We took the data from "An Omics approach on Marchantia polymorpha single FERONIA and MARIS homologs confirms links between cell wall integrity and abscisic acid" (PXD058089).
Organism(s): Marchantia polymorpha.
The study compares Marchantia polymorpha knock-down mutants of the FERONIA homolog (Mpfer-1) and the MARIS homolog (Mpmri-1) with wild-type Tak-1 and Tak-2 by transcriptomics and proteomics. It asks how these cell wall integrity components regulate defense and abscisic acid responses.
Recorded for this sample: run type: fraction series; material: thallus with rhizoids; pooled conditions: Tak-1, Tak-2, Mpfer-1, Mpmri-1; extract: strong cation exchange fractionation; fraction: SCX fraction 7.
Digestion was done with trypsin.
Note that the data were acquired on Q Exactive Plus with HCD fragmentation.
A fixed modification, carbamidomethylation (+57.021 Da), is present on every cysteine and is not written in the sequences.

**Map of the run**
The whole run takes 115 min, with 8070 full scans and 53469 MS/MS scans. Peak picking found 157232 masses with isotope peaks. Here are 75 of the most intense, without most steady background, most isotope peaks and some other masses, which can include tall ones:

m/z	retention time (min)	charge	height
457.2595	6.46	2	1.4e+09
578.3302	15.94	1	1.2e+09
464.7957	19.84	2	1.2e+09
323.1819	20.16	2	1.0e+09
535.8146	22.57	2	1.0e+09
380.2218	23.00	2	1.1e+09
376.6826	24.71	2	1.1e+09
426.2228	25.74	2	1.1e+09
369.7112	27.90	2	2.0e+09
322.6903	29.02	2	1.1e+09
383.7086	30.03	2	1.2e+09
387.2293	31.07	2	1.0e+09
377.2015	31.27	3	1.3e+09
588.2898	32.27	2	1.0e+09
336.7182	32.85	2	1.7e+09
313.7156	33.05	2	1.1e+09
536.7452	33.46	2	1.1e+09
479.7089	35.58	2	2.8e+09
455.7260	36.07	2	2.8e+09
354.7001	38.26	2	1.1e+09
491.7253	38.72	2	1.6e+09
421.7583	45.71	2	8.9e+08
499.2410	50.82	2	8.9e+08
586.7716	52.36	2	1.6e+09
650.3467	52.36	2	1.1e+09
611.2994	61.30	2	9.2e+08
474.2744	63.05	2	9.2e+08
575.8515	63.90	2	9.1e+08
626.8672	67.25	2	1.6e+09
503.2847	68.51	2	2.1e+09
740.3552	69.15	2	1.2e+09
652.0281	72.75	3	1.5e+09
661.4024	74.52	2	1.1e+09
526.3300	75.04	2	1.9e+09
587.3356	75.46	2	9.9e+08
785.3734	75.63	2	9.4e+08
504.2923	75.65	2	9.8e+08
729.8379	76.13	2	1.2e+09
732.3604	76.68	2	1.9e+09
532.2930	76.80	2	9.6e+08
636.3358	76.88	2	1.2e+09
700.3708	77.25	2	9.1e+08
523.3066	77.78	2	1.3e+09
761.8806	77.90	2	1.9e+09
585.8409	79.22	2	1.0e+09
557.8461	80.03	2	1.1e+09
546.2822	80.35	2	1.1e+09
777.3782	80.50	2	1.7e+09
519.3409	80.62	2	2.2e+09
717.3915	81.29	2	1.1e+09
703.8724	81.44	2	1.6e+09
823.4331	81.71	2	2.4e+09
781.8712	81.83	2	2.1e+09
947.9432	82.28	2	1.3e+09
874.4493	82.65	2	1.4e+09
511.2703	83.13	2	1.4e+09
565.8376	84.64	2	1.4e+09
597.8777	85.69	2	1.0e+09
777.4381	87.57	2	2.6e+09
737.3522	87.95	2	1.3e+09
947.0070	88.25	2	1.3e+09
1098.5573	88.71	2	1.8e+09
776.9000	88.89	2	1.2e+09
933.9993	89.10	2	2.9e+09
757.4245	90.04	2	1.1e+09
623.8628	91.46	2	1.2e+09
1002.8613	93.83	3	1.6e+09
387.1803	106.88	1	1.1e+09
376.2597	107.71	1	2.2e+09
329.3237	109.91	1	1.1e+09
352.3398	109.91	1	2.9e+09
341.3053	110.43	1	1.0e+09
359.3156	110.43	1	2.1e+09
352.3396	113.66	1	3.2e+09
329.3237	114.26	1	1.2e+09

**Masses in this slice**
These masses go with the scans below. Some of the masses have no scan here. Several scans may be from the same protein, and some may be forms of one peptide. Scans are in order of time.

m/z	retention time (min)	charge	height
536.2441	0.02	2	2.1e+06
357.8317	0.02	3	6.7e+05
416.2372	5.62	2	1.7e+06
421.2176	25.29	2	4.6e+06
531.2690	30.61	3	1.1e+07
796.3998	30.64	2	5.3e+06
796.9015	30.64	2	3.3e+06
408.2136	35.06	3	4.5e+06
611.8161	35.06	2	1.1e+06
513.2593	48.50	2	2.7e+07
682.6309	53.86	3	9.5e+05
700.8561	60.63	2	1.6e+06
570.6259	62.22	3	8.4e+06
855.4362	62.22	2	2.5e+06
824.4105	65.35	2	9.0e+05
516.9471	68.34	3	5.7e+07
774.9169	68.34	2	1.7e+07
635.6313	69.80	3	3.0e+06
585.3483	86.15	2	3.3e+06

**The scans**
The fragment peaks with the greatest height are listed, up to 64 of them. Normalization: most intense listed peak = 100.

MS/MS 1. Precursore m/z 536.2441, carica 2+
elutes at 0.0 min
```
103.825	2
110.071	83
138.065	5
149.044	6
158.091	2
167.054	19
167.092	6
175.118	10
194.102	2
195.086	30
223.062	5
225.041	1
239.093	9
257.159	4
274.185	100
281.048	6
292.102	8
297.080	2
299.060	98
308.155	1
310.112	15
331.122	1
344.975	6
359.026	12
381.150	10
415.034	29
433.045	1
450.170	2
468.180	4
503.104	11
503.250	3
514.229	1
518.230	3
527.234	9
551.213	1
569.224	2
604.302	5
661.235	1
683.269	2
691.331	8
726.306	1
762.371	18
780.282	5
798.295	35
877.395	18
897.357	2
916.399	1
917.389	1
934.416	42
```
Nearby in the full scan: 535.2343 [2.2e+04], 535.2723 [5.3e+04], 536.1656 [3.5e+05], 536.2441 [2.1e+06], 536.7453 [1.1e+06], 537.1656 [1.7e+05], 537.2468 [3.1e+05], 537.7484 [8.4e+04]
Ranking:
  HGDASTGGDVR (firm)
Peak identities: 110.071 H immonium; 158.091 y1-NH3; 167.092 a2; 175.118 y1; 195.086 b2; 257.159 y2-NH3; 274.185 y2; 292.102 b3-H2O; 310.112 b3; 331.122 int GDAS; 381.150 b4; 450.170 b5-H2O; 468.180 b5; 503.250 y5; 527.234 p-H2O++; 551.213 b6-H2O; 569.224 b6; 604.302 y6; 683.269 b8; 691.331 y7; 762.371 y8; 780.282 b9-H2O; 798.295 b9; 877.395 y9; 897.357 b10; 916.399 y10-H2O; 917.389 y10-NH3; 934.416 y10

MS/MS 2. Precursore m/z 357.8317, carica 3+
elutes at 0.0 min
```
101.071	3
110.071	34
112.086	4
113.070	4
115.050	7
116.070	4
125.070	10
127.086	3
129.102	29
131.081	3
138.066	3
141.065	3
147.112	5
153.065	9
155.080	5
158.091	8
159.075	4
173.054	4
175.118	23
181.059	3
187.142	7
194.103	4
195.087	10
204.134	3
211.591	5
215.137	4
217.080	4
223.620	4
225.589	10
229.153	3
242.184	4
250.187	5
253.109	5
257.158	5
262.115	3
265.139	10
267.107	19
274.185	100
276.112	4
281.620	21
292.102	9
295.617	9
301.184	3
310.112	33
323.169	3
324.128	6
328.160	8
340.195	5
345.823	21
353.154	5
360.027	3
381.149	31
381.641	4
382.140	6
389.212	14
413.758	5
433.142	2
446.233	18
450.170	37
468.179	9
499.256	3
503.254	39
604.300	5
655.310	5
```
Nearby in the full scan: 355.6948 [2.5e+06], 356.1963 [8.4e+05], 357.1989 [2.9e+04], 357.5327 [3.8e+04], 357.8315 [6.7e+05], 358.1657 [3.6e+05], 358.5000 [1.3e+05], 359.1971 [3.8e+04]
The same neutral mass as scan 1, at another charge and at about the same time. Shared peaks include scan 1's b2, b3, b4, b5, y1, y2, y5 and y6.
Ranking:
  HGDASTGGDVR (firm)
Peak identities: 110.071 H immonium; 112.086 R-NH3 immonium; 115.050 int GG; 131.081 int AS-CO; 141.065 int AS-H2O; 158.091 y1-NH3; 159.075 int AS; 173.054 int GD; 175.118 y1; 195.087 b2; 223.620 y4++; 225.589 b5-H2O++; 257.158 y2-NH3; 274.185 y2; 276.112 b6-H2O++; 292.102 b3-H2O; 310.112 b3; 353.154 a4; 381.149 b4; 389.212 y3; 446.233 y4; 450.170 b5-H2O; 468.179 b5; 503.254 y5; 604.300 y6

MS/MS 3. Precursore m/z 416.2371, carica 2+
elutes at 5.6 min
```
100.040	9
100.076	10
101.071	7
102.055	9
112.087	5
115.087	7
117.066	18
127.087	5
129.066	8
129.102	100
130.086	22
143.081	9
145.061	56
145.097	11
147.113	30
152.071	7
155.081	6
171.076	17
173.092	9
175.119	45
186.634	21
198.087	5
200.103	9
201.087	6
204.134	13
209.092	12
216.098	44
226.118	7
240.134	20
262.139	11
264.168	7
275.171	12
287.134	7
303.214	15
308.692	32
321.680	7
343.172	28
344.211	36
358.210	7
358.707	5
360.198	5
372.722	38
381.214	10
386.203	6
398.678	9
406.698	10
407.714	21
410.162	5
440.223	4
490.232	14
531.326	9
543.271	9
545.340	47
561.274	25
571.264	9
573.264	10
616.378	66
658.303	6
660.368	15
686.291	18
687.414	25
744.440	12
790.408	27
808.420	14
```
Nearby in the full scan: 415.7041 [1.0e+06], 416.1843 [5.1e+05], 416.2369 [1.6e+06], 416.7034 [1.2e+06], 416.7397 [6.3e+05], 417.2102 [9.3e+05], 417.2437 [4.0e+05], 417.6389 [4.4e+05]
Ranking:
  SGAAEIKR (firm)
Peak identities: 101.071 int GA-CO; 102.055 E immonium; 112.087 R-NH3 immonium; 115.087 int AA-CO; 117.066 a2; 129.066 int GA; 143.081 int AA; 145.061 b2; 173.092 int AE-CO; 175.119 y1; 198.087 b3-H2O; 200.103 int GAA; 201.087 int AE; 216.098 b3; 264.168 y4-H2O++; 287.134 b4; 303.214 y2; 308.692 y5++; 344.211 y6++; 372.722 y7++; 545.340 y4; 616.378 y5; 687.414 y6; 744.440 y7

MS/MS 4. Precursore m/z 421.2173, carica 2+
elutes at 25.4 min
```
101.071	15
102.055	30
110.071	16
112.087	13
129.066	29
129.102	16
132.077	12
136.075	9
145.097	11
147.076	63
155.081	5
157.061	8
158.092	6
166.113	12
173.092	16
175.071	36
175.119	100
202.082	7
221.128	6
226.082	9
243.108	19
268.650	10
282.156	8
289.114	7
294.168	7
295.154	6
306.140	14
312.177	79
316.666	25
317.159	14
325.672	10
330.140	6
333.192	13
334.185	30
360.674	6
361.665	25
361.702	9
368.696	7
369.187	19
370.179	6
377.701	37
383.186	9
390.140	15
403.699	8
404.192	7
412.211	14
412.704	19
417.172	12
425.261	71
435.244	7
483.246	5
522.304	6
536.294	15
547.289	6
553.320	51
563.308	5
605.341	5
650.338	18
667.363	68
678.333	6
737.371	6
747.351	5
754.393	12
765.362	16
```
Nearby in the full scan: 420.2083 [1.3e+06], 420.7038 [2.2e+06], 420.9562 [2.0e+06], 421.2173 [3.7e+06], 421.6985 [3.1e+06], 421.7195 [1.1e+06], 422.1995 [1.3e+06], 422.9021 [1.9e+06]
Ranking:
  TAM(+15.99)AYLR (good)
Peak identities: 112.087 R-NH3 immonium; 136.075 Y immonium; 145.097 a2; 155.081 b2-H2O; 158.092 y1-NH3; 173.092 b2; 175.119 y1; 412.211 p-H2O++; 412.704 p-NH3++; 522.304 y4; 605.341 y5-CH4SO

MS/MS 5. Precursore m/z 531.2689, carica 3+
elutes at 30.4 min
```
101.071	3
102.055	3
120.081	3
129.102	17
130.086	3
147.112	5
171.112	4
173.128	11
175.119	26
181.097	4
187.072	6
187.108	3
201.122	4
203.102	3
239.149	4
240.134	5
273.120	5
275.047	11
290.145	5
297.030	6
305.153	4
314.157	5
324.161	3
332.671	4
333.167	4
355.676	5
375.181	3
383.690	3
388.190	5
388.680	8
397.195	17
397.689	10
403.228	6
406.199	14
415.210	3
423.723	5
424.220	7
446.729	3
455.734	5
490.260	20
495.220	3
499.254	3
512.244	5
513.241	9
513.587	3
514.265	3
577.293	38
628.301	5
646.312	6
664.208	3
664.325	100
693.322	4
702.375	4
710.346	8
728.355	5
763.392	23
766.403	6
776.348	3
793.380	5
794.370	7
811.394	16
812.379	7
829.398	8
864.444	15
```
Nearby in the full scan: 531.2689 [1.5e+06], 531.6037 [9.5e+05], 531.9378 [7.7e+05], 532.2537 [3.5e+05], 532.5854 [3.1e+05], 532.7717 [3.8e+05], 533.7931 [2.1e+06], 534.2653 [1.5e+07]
Ranking:
  QKGESPTTVSSSIDR (firm)
Peak identities: 101.071 a1; 102.055 E immonium; 173.128 int TV-CO; 175.119 y1; 187.072 int GE; 187.108 int VS; 201.122 int TV; 203.102 int TT; 239.149 b2-H2O; 240.134 b2-NH3; 273.120 y2-NH3; 290.145 y2; 305.153 b6-H2O++; 314.157 b6++; 332.671 y6++; 355.676 b7-H2O++; 403.228 y3; 406.199 b8-H2O++; 415.210 b8++; 423.723 y8-H2O++; 455.734 b9-H2O++; 490.260 y4; 499.254 b10-H2O++; 512.244 b5-H2O; 577.293 y5; 646.312 y6-H2O; 664.325 y6; 710.346 b7-H2O; 728.355 b7; 763.392 y7; 811.394 b8-H2O; 812.379 b8-NH3; 829.398 b8; 864.444 y8

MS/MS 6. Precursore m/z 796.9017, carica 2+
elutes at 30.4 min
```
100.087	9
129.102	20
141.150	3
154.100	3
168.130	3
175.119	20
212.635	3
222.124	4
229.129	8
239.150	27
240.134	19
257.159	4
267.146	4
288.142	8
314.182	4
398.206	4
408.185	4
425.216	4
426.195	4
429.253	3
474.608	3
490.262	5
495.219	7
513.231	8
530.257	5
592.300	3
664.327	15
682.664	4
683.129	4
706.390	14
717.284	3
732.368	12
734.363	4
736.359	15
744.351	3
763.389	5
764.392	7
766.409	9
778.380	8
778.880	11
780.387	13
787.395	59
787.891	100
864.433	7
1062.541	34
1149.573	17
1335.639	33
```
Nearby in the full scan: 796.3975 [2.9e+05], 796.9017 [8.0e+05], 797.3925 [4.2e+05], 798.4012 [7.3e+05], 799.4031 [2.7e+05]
Ranking:
  QKGESPTTVSSSIDR picked at isotope +1 (firm)
Peak identities: 175.119 y1; 239.150 b2-H2O; 240.134 b2-NH3; 257.159 b2; 314.182 b3; 425.216 b4-H2O; 426.195 b4-NH3; 490.262 y4; 513.231 b5-NH3; 530.257 b5; 664.327 y6; 732.368 y14++; 763.389 y7; 764.392 y7 isotope; 787.395 p-H2O++; 787.891 p-NH3++; 864.433 y8; 1062.541 y10; 1149.573 y11; 1335.639 y13

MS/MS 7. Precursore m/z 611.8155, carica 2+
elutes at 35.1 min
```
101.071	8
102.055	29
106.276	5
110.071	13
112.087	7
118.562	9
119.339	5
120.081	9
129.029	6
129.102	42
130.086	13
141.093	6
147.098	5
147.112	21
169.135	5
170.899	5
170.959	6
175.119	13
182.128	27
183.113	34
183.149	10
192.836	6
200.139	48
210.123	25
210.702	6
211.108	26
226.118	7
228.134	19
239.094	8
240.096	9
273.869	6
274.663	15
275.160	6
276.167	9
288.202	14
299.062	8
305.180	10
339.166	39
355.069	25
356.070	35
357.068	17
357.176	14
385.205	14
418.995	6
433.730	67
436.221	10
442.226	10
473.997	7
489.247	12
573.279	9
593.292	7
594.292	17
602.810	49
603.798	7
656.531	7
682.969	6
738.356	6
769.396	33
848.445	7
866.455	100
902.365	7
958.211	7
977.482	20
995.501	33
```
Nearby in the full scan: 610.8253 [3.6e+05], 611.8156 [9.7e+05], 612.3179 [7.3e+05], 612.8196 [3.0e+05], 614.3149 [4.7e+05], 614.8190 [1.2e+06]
Ranking:
  QVEPPVHMSAK (firm)
Peak identities: 101.071 a1; 102.055 E immonium; 110.071 H immonium; 129.102 y1-H2O; 130.086 y1-NH3; 147.112 y1; 200.139 a2; 210.123 b2-H2O; 211.108 b2-NH3; 228.134 b2; 305.180 y3; 339.166 b3-H2O; 357.176 b3; 385.205 y7++; 433.730 y8++; 436.221 y4; 489.247 y9-H2O++; 573.279 y5; 602.810 p-H2O++; 769.396 y7; 848.445 y8-H2O; 866.455 y8; 977.482 y9-H2O; 995.501 y9

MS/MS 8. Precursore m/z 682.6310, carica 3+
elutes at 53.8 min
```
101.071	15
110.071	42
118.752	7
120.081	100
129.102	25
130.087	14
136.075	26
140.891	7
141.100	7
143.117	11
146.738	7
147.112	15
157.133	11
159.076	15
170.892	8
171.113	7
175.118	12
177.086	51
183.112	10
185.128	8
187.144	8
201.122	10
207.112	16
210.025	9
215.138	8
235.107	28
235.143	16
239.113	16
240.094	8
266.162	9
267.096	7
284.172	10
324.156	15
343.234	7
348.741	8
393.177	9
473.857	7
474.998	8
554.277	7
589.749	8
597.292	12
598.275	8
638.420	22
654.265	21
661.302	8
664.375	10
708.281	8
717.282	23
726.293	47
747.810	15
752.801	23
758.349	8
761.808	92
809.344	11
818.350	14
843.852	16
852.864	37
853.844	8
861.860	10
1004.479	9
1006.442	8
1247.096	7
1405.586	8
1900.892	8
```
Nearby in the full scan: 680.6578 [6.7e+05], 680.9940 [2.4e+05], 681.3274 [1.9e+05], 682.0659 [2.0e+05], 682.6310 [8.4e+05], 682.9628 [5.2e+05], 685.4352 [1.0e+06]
Ranking:
  HTSDSVAGHNN(+0.98)GESGALSFSA (fair)
Peak identities: 110.071 H immonium; 120.081 F immonium; 143.117 int VA-CO; 157.133 int AL-CO; 159.076 y2-H2O; 171.113 int VA; 177.086 y2; 183.112 int LS-H2O; 185.128 int AL; 201.122 int LS; 207.112 int SF-CO; 235.107 int SF; 239.113 b2; 324.156 y3; 393.177 y4-H2O; 589.749 b12++; 654.265 b13++; 717.282 b15-H2O++; 726.293 b15++; 752.801 b16-H2O++; 761.808 b16++; 809.344 b17-H2O++; 818.350 b17++; 852.864 b18-H2O++; 861.860 b18++; 1006.442 b10

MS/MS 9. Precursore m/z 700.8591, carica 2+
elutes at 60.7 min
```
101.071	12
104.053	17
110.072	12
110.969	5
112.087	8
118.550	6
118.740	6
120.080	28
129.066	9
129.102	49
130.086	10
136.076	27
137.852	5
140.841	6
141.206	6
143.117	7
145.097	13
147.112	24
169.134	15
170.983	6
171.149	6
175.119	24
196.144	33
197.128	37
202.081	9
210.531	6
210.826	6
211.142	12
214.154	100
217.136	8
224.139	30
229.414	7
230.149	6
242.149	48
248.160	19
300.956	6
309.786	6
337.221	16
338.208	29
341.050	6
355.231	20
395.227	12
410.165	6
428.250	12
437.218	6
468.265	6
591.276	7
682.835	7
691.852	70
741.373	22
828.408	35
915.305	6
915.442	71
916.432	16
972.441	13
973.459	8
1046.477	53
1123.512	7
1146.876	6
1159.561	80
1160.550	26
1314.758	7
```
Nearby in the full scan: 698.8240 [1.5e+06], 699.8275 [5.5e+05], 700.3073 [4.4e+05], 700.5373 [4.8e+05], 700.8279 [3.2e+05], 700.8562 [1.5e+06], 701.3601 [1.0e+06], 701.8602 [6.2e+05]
Ranking:
  QILMSSGSTTFTK (firm)
Peak identities: 101.071 a1; 104.053 M immonium; 120.080 F immonium; 129.102 y1-H2O; 130.086 y1-NH3; 147.112 y1; 214.154 a2; 224.139 b2-H2O; 230.149 y2-H2O; 242.149 b2; 248.160 y2; 337.221 b3-H2O; 338.208 b3-NH3; 355.231 b3; 395.227 y3; 468.265 b4-H2O; 691.852 p-H2O++; 741.373 y7; 828.408 y8; 915.442 y9; 1046.477 y10; 1159.561 y11

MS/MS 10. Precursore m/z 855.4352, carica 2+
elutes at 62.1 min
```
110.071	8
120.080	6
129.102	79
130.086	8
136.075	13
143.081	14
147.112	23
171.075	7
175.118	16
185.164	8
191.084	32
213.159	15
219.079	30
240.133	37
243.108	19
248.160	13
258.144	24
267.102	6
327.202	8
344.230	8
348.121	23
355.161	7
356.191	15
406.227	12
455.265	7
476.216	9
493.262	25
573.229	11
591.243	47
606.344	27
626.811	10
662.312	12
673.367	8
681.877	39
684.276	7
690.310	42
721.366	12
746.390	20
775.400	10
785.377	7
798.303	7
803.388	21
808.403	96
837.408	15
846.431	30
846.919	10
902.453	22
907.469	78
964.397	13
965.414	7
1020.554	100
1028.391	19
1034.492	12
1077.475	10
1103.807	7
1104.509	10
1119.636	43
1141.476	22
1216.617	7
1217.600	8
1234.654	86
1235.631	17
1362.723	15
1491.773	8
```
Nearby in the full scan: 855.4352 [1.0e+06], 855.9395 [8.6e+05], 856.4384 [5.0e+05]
Ranking:
  SMEKDVLVSDISGTTK (firm)
Peak identities: 129.102 y1-H2O; 130.086 y1-NH3; 147.112 y1; 185.164 int VL-CO; 191.084 a2; 213.159 int VL; 219.079 b2; 240.133 int EK-H2O; 248.160 y2; 258.144 int EK; 348.121 b3; 406.227 y4; 476.216 b4; 493.262 y5; 573.229 b5-H2O; 591.243 b5; 606.344 y6; 662.312 a6; 673.367 y13-NH3++; 681.877 y13++; 690.310 b6; 721.366 y7; 746.390 y14++; 775.400 a7; 785.377 b7-H2O; 803.388 b7; 808.403 y8; 846.431 p-H2O++; 846.919 p-NH3++; 902.453 b8; 907.469 y9; 1020.554 y10; 1104.509 b10; 1119.636 y11; 1217.600 b11; 1234.654 y12; 1362.723 y13; 1491.773 y14

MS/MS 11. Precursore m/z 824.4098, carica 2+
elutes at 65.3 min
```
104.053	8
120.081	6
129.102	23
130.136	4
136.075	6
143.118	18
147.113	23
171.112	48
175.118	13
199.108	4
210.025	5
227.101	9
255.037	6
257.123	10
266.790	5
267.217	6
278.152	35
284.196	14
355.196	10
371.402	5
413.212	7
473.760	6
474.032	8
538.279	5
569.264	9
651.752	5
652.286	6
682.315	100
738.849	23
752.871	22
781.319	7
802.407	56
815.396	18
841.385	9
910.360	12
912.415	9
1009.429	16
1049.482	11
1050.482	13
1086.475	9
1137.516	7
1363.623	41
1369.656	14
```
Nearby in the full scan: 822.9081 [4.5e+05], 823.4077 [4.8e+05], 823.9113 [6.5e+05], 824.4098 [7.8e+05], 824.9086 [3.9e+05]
Ranking:
  AVLPEKVEECVDMK picked at isotope +1 (firm)
Peak identities: 104.053 M immonium; 129.102 y1-H2O; 143.118 a2; 147.113 y1; 171.112 b2; 199.108 int PE-CO; 227.101 int PE; 278.152 y2; 284.196 b3; 355.196 int PEK; 569.264 y9++; 682.315 y11++; 738.849 y12++; 781.319 y6; 815.396 p-NH3++; 910.360 y7; 1009.429 y8; 1137.516 y9; 1363.623 y11; 1369.656 b12

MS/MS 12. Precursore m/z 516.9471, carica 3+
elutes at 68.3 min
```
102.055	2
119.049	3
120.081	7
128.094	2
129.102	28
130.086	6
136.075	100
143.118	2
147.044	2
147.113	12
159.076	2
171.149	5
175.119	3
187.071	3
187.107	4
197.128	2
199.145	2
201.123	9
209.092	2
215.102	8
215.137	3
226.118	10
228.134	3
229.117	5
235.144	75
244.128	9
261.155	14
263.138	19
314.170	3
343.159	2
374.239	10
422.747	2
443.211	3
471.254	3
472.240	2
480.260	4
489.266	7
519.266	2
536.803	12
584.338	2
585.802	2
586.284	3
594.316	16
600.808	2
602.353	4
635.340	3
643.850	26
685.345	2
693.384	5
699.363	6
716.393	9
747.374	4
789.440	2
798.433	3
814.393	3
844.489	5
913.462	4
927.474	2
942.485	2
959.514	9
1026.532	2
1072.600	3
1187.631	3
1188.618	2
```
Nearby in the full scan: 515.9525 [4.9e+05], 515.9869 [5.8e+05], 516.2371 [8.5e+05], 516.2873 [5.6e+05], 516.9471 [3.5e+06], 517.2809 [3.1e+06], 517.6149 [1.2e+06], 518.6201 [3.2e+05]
Ranking:
  YVVDIDKNIDINK (firm)
Peak identities: 129.102 y1-H2O; 130.086 y1-NH3; 136.075 Y immonium; 147.113 y1; 171.149 int VV-CO; 187.107 int VD-CO; 199.145 int VV; 201.123 int DI-CO; 215.102 int VD; 228.134 int NI; 229.117 int DI; 235.144 a2; 244.128 y2-NH3; 261.155 y2; 263.138 b2; 314.170 int VVD; 343.159 int NID; 374.239 y3; 422.747 y7++; 443.211 int VDID; 471.254 y4-H2O; 472.240 y4-NH3; 480.260 y8++; 489.266 y4; 536.803 y9++; 584.338 y5-H2O; 585.802 y10-NH3++; 594.316 y10++; 602.353 y5; 635.340 y11-NH3++; 643.850 y11++; 693.384 y12++; 699.363 y6-NH3; 716.393 y6; 844.489 y7; 942.485 y8-NH3; 959.514 y8; 1072.600 y9; 1187.631 y10

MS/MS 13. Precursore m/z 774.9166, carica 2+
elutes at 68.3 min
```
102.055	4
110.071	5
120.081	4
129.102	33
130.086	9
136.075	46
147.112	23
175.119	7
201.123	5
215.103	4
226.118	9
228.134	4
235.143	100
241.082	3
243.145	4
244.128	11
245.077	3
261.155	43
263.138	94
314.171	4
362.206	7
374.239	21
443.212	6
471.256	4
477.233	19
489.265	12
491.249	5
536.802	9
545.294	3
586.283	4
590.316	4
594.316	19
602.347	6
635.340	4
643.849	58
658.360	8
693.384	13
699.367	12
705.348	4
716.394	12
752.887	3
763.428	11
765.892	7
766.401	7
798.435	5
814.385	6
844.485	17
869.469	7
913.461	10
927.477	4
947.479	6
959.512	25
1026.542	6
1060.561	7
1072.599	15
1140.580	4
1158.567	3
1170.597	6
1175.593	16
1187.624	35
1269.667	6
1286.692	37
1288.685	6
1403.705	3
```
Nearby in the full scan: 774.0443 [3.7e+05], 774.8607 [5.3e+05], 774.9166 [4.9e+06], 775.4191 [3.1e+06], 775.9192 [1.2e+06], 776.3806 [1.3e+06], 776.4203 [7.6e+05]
Same neutral mass as scan 12, at another charge and at about the same time. Recurring here: that scan's y7, y8, y9, y9++, y10, y10++, y11++ and y12++.
Ranking:
  YVVDIDKNIDINK (firm)
Peak identities: 129.102 y1-H2O; 130.086 y1-NH3; 136.075 Y immonium; 147.112 y1; 215.103 int VD; 228.134 int NI; 235.143 a2; 243.145 y2-H2O; 244.128 y2-NH3; 261.155 y2; 263.138 b2; 314.171 int VVD; 362.206 b3; 374.239 y3; 443.212 int VDID; 471.256 y4-H2O; 477.233 b4; 489.265 y4; 536.802 y9++; 590.316 b5; 594.316 y10++; 602.347 y5; 635.340 y11-NH3++; 643.849 y11++; 693.384 y12++; 699.367 y6-NH3; 705.348 b6; 716.394 y6; 766.401 p-NH3++; 844.485 y7; 947.479 b8; 959.512 y8; 1060.561 b9; 1072.599 y9; 1158.567 b10-NH3; 1170.597 y10-NH3; 1175.593 b10; 1187.624 y10; 1269.667 y11-NH3; 1286.692 y11; 1288.685 b11

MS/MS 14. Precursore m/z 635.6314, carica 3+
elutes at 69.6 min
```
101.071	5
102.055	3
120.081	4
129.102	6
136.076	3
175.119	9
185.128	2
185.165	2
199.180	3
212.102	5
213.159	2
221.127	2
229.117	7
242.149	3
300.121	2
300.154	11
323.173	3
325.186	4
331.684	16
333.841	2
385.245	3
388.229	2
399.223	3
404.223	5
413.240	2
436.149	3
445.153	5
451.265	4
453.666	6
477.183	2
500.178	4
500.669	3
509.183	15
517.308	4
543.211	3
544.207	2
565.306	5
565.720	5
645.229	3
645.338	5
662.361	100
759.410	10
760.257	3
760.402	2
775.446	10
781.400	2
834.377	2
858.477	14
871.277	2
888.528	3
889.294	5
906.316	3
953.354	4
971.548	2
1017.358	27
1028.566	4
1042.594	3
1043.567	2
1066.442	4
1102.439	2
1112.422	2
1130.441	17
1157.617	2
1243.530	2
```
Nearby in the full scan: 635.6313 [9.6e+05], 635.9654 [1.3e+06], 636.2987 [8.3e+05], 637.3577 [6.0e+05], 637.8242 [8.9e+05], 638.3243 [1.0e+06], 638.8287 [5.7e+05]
Ranking:
  SGM(+15.99)SHEDEQLIPNLYR (firm)
Peak identities: 101.071 Q immonium; 102.055 E immonium; 136.076 Y immonium; 175.119 y1; 212.102 int PN; 242.149 int QL; 323.173 y5-NH3++; 325.186 int IPN; 331.684 y5++; 388.229 y6++; 436.149 b8-H2O++; 445.153 b8++; 451.265 y3; 500.178 b9-H2O++; 500.669 b9-NH3++; 509.183 b9++; 565.306 y4; 565.720 b10++; 645.229 b6; 645.338 y5-NH3; 662.361 y5; 760.257 b7; 775.446 y6; 888.528 y7; 889.294 b8; 953.354 b9-CH4SO; 1017.358 b9; 1066.442 b10-CH4SO; 1102.439 a10; 1112.422 b10-H2O; 1130.441 b10; 1243.530 b11
Apparently also in the isolation window: IDAIVNQITAGR [z=2] - 229.117 b2; 300.154 b3; 404.223 y4; 413.240 b4; 517.308 y5; 759.410 y7; 858.477 y8; 1042.594 y10

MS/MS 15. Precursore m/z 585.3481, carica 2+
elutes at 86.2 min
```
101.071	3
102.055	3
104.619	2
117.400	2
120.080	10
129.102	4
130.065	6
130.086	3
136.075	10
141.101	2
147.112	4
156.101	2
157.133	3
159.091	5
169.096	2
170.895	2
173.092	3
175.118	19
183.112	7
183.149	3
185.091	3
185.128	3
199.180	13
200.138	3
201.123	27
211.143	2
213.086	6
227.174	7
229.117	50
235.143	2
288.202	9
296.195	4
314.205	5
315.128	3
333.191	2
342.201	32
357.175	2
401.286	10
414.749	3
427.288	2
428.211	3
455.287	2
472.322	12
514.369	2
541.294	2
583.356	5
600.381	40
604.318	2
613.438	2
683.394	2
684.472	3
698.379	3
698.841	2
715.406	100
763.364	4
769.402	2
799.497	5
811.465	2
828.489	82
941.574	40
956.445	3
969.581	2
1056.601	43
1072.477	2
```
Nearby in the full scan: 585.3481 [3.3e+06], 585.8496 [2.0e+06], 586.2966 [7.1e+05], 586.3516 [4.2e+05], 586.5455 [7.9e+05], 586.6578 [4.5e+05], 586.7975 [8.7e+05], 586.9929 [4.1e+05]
Ranking:
  IDILDQALLR (firm)
Peak identities: 101.071 Q immonium; 157.133 int AL-CO; 175.118 y1; 185.128 int AL; 199.180 int IL-CO; 201.123 a2; 227.174 int IL; 229.117 b2; 288.202 y2; 314.205 a3; 315.128 int DQA; 342.201 b3; 357.175 int LDQ; 401.286 y3; 414.749 y7++; 427.288 a4; 428.211 int LDQA; 455.287 b4; 472.322 y4; 583.356 y5-NH3; 600.381 y5; 715.406 y6; 769.402 b7; 811.465 y7-NH3; 828.489 y7; 941.574 y8; 1056.601 y9

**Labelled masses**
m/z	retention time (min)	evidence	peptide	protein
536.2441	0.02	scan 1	HGDASTGGDVR	Uncharacterized protein (A0A176WCI0)
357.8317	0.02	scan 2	HGDASTGGDVR	Uncharacterized protein (A0A176WCI0)
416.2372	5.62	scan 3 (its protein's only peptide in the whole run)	SGAAEIKR	Flavin-containing monooxygenase (A0AAF6AUD6) (rests on one peptide)
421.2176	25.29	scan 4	TAM(+15.99)AYLR	MPN domain-containing protein (A0A176VL14)
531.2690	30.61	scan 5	QKGESPTTVSSSIDR	Uncharacterized protein (A0A176WCI0)
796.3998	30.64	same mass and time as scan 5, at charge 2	QKGESPTTVSSSIDR	Uncharacterized protein (A0A176WCI0)
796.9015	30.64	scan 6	QKGESPTTVSSSIDR picked at isotope +1	Uncharacterized protein (A0A176WCI0)
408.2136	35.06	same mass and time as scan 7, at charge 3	QVEPPVHMSAK	Uncharacterized protein (A0A176WCI0)
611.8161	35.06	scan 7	QVEPPVHMSAK	Uncharacterized protein (A0A176WCI0)
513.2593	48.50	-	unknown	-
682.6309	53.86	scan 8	HTSDSVAGHNN(+0.98)GESGALSFSA (uncertain)	Uncharacterized protein (A0A176WCI0), if the peptide is right
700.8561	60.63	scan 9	QILMSSGSTTFTK	MPN domain-containing protein (A0A176VL14)
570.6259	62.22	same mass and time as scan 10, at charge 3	SMEKDVLVSDISGTTK	Uncharacterized protein (A0A176WCI0)
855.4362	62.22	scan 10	SMEKDVLVSDISGTTK	Uncharacterized protein (A0A176WCI0)
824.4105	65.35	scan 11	AVLPEKVEECVDMK picked at isotope +1	Uncharacterized protein (A0A176WCI0)
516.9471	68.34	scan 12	YVVDIDKNIDINK	AAA+ ATPase domain-containing protein (A0A176VCD4)
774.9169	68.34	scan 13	YVVDIDKNIDINK	AAA+ ATPase domain-containing protein (A0A176VCD4)
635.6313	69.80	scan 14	SGM(+15.99)SHEDEQLIPNLYR	MPN domain-containing protein (A0A176VL14)
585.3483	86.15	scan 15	IDILDQALLR	AAA+ ATPase domain-containing protein (A0A176VCD4)

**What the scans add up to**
- Scans 1, 2, 5, 6, 7, 10 and 11: 5 peptides of Uncharacterized protein (AXG93_773s1860, A0A176WCI0). These scans cover residues 22-37, 111-124, 290-315 and 321-331 of its 400 residues. Scan 8 may belong here too.
- Scans 4, 9 and 14: 3 peptides of MPN domain-containing protein (AXG93_154s1090, A0A176VL14). These scans cover residues 1245-1251, 1266-1278 and 1375-1390 of its 2355 residues.
- Scans 12, 13 and 15: 2 peptides of AAA+ ATPase domain-containing protein (AXG93_1923s1250, A0A176VCD4). These scans cover residues 227-239 and 431-440 of its 539 residues.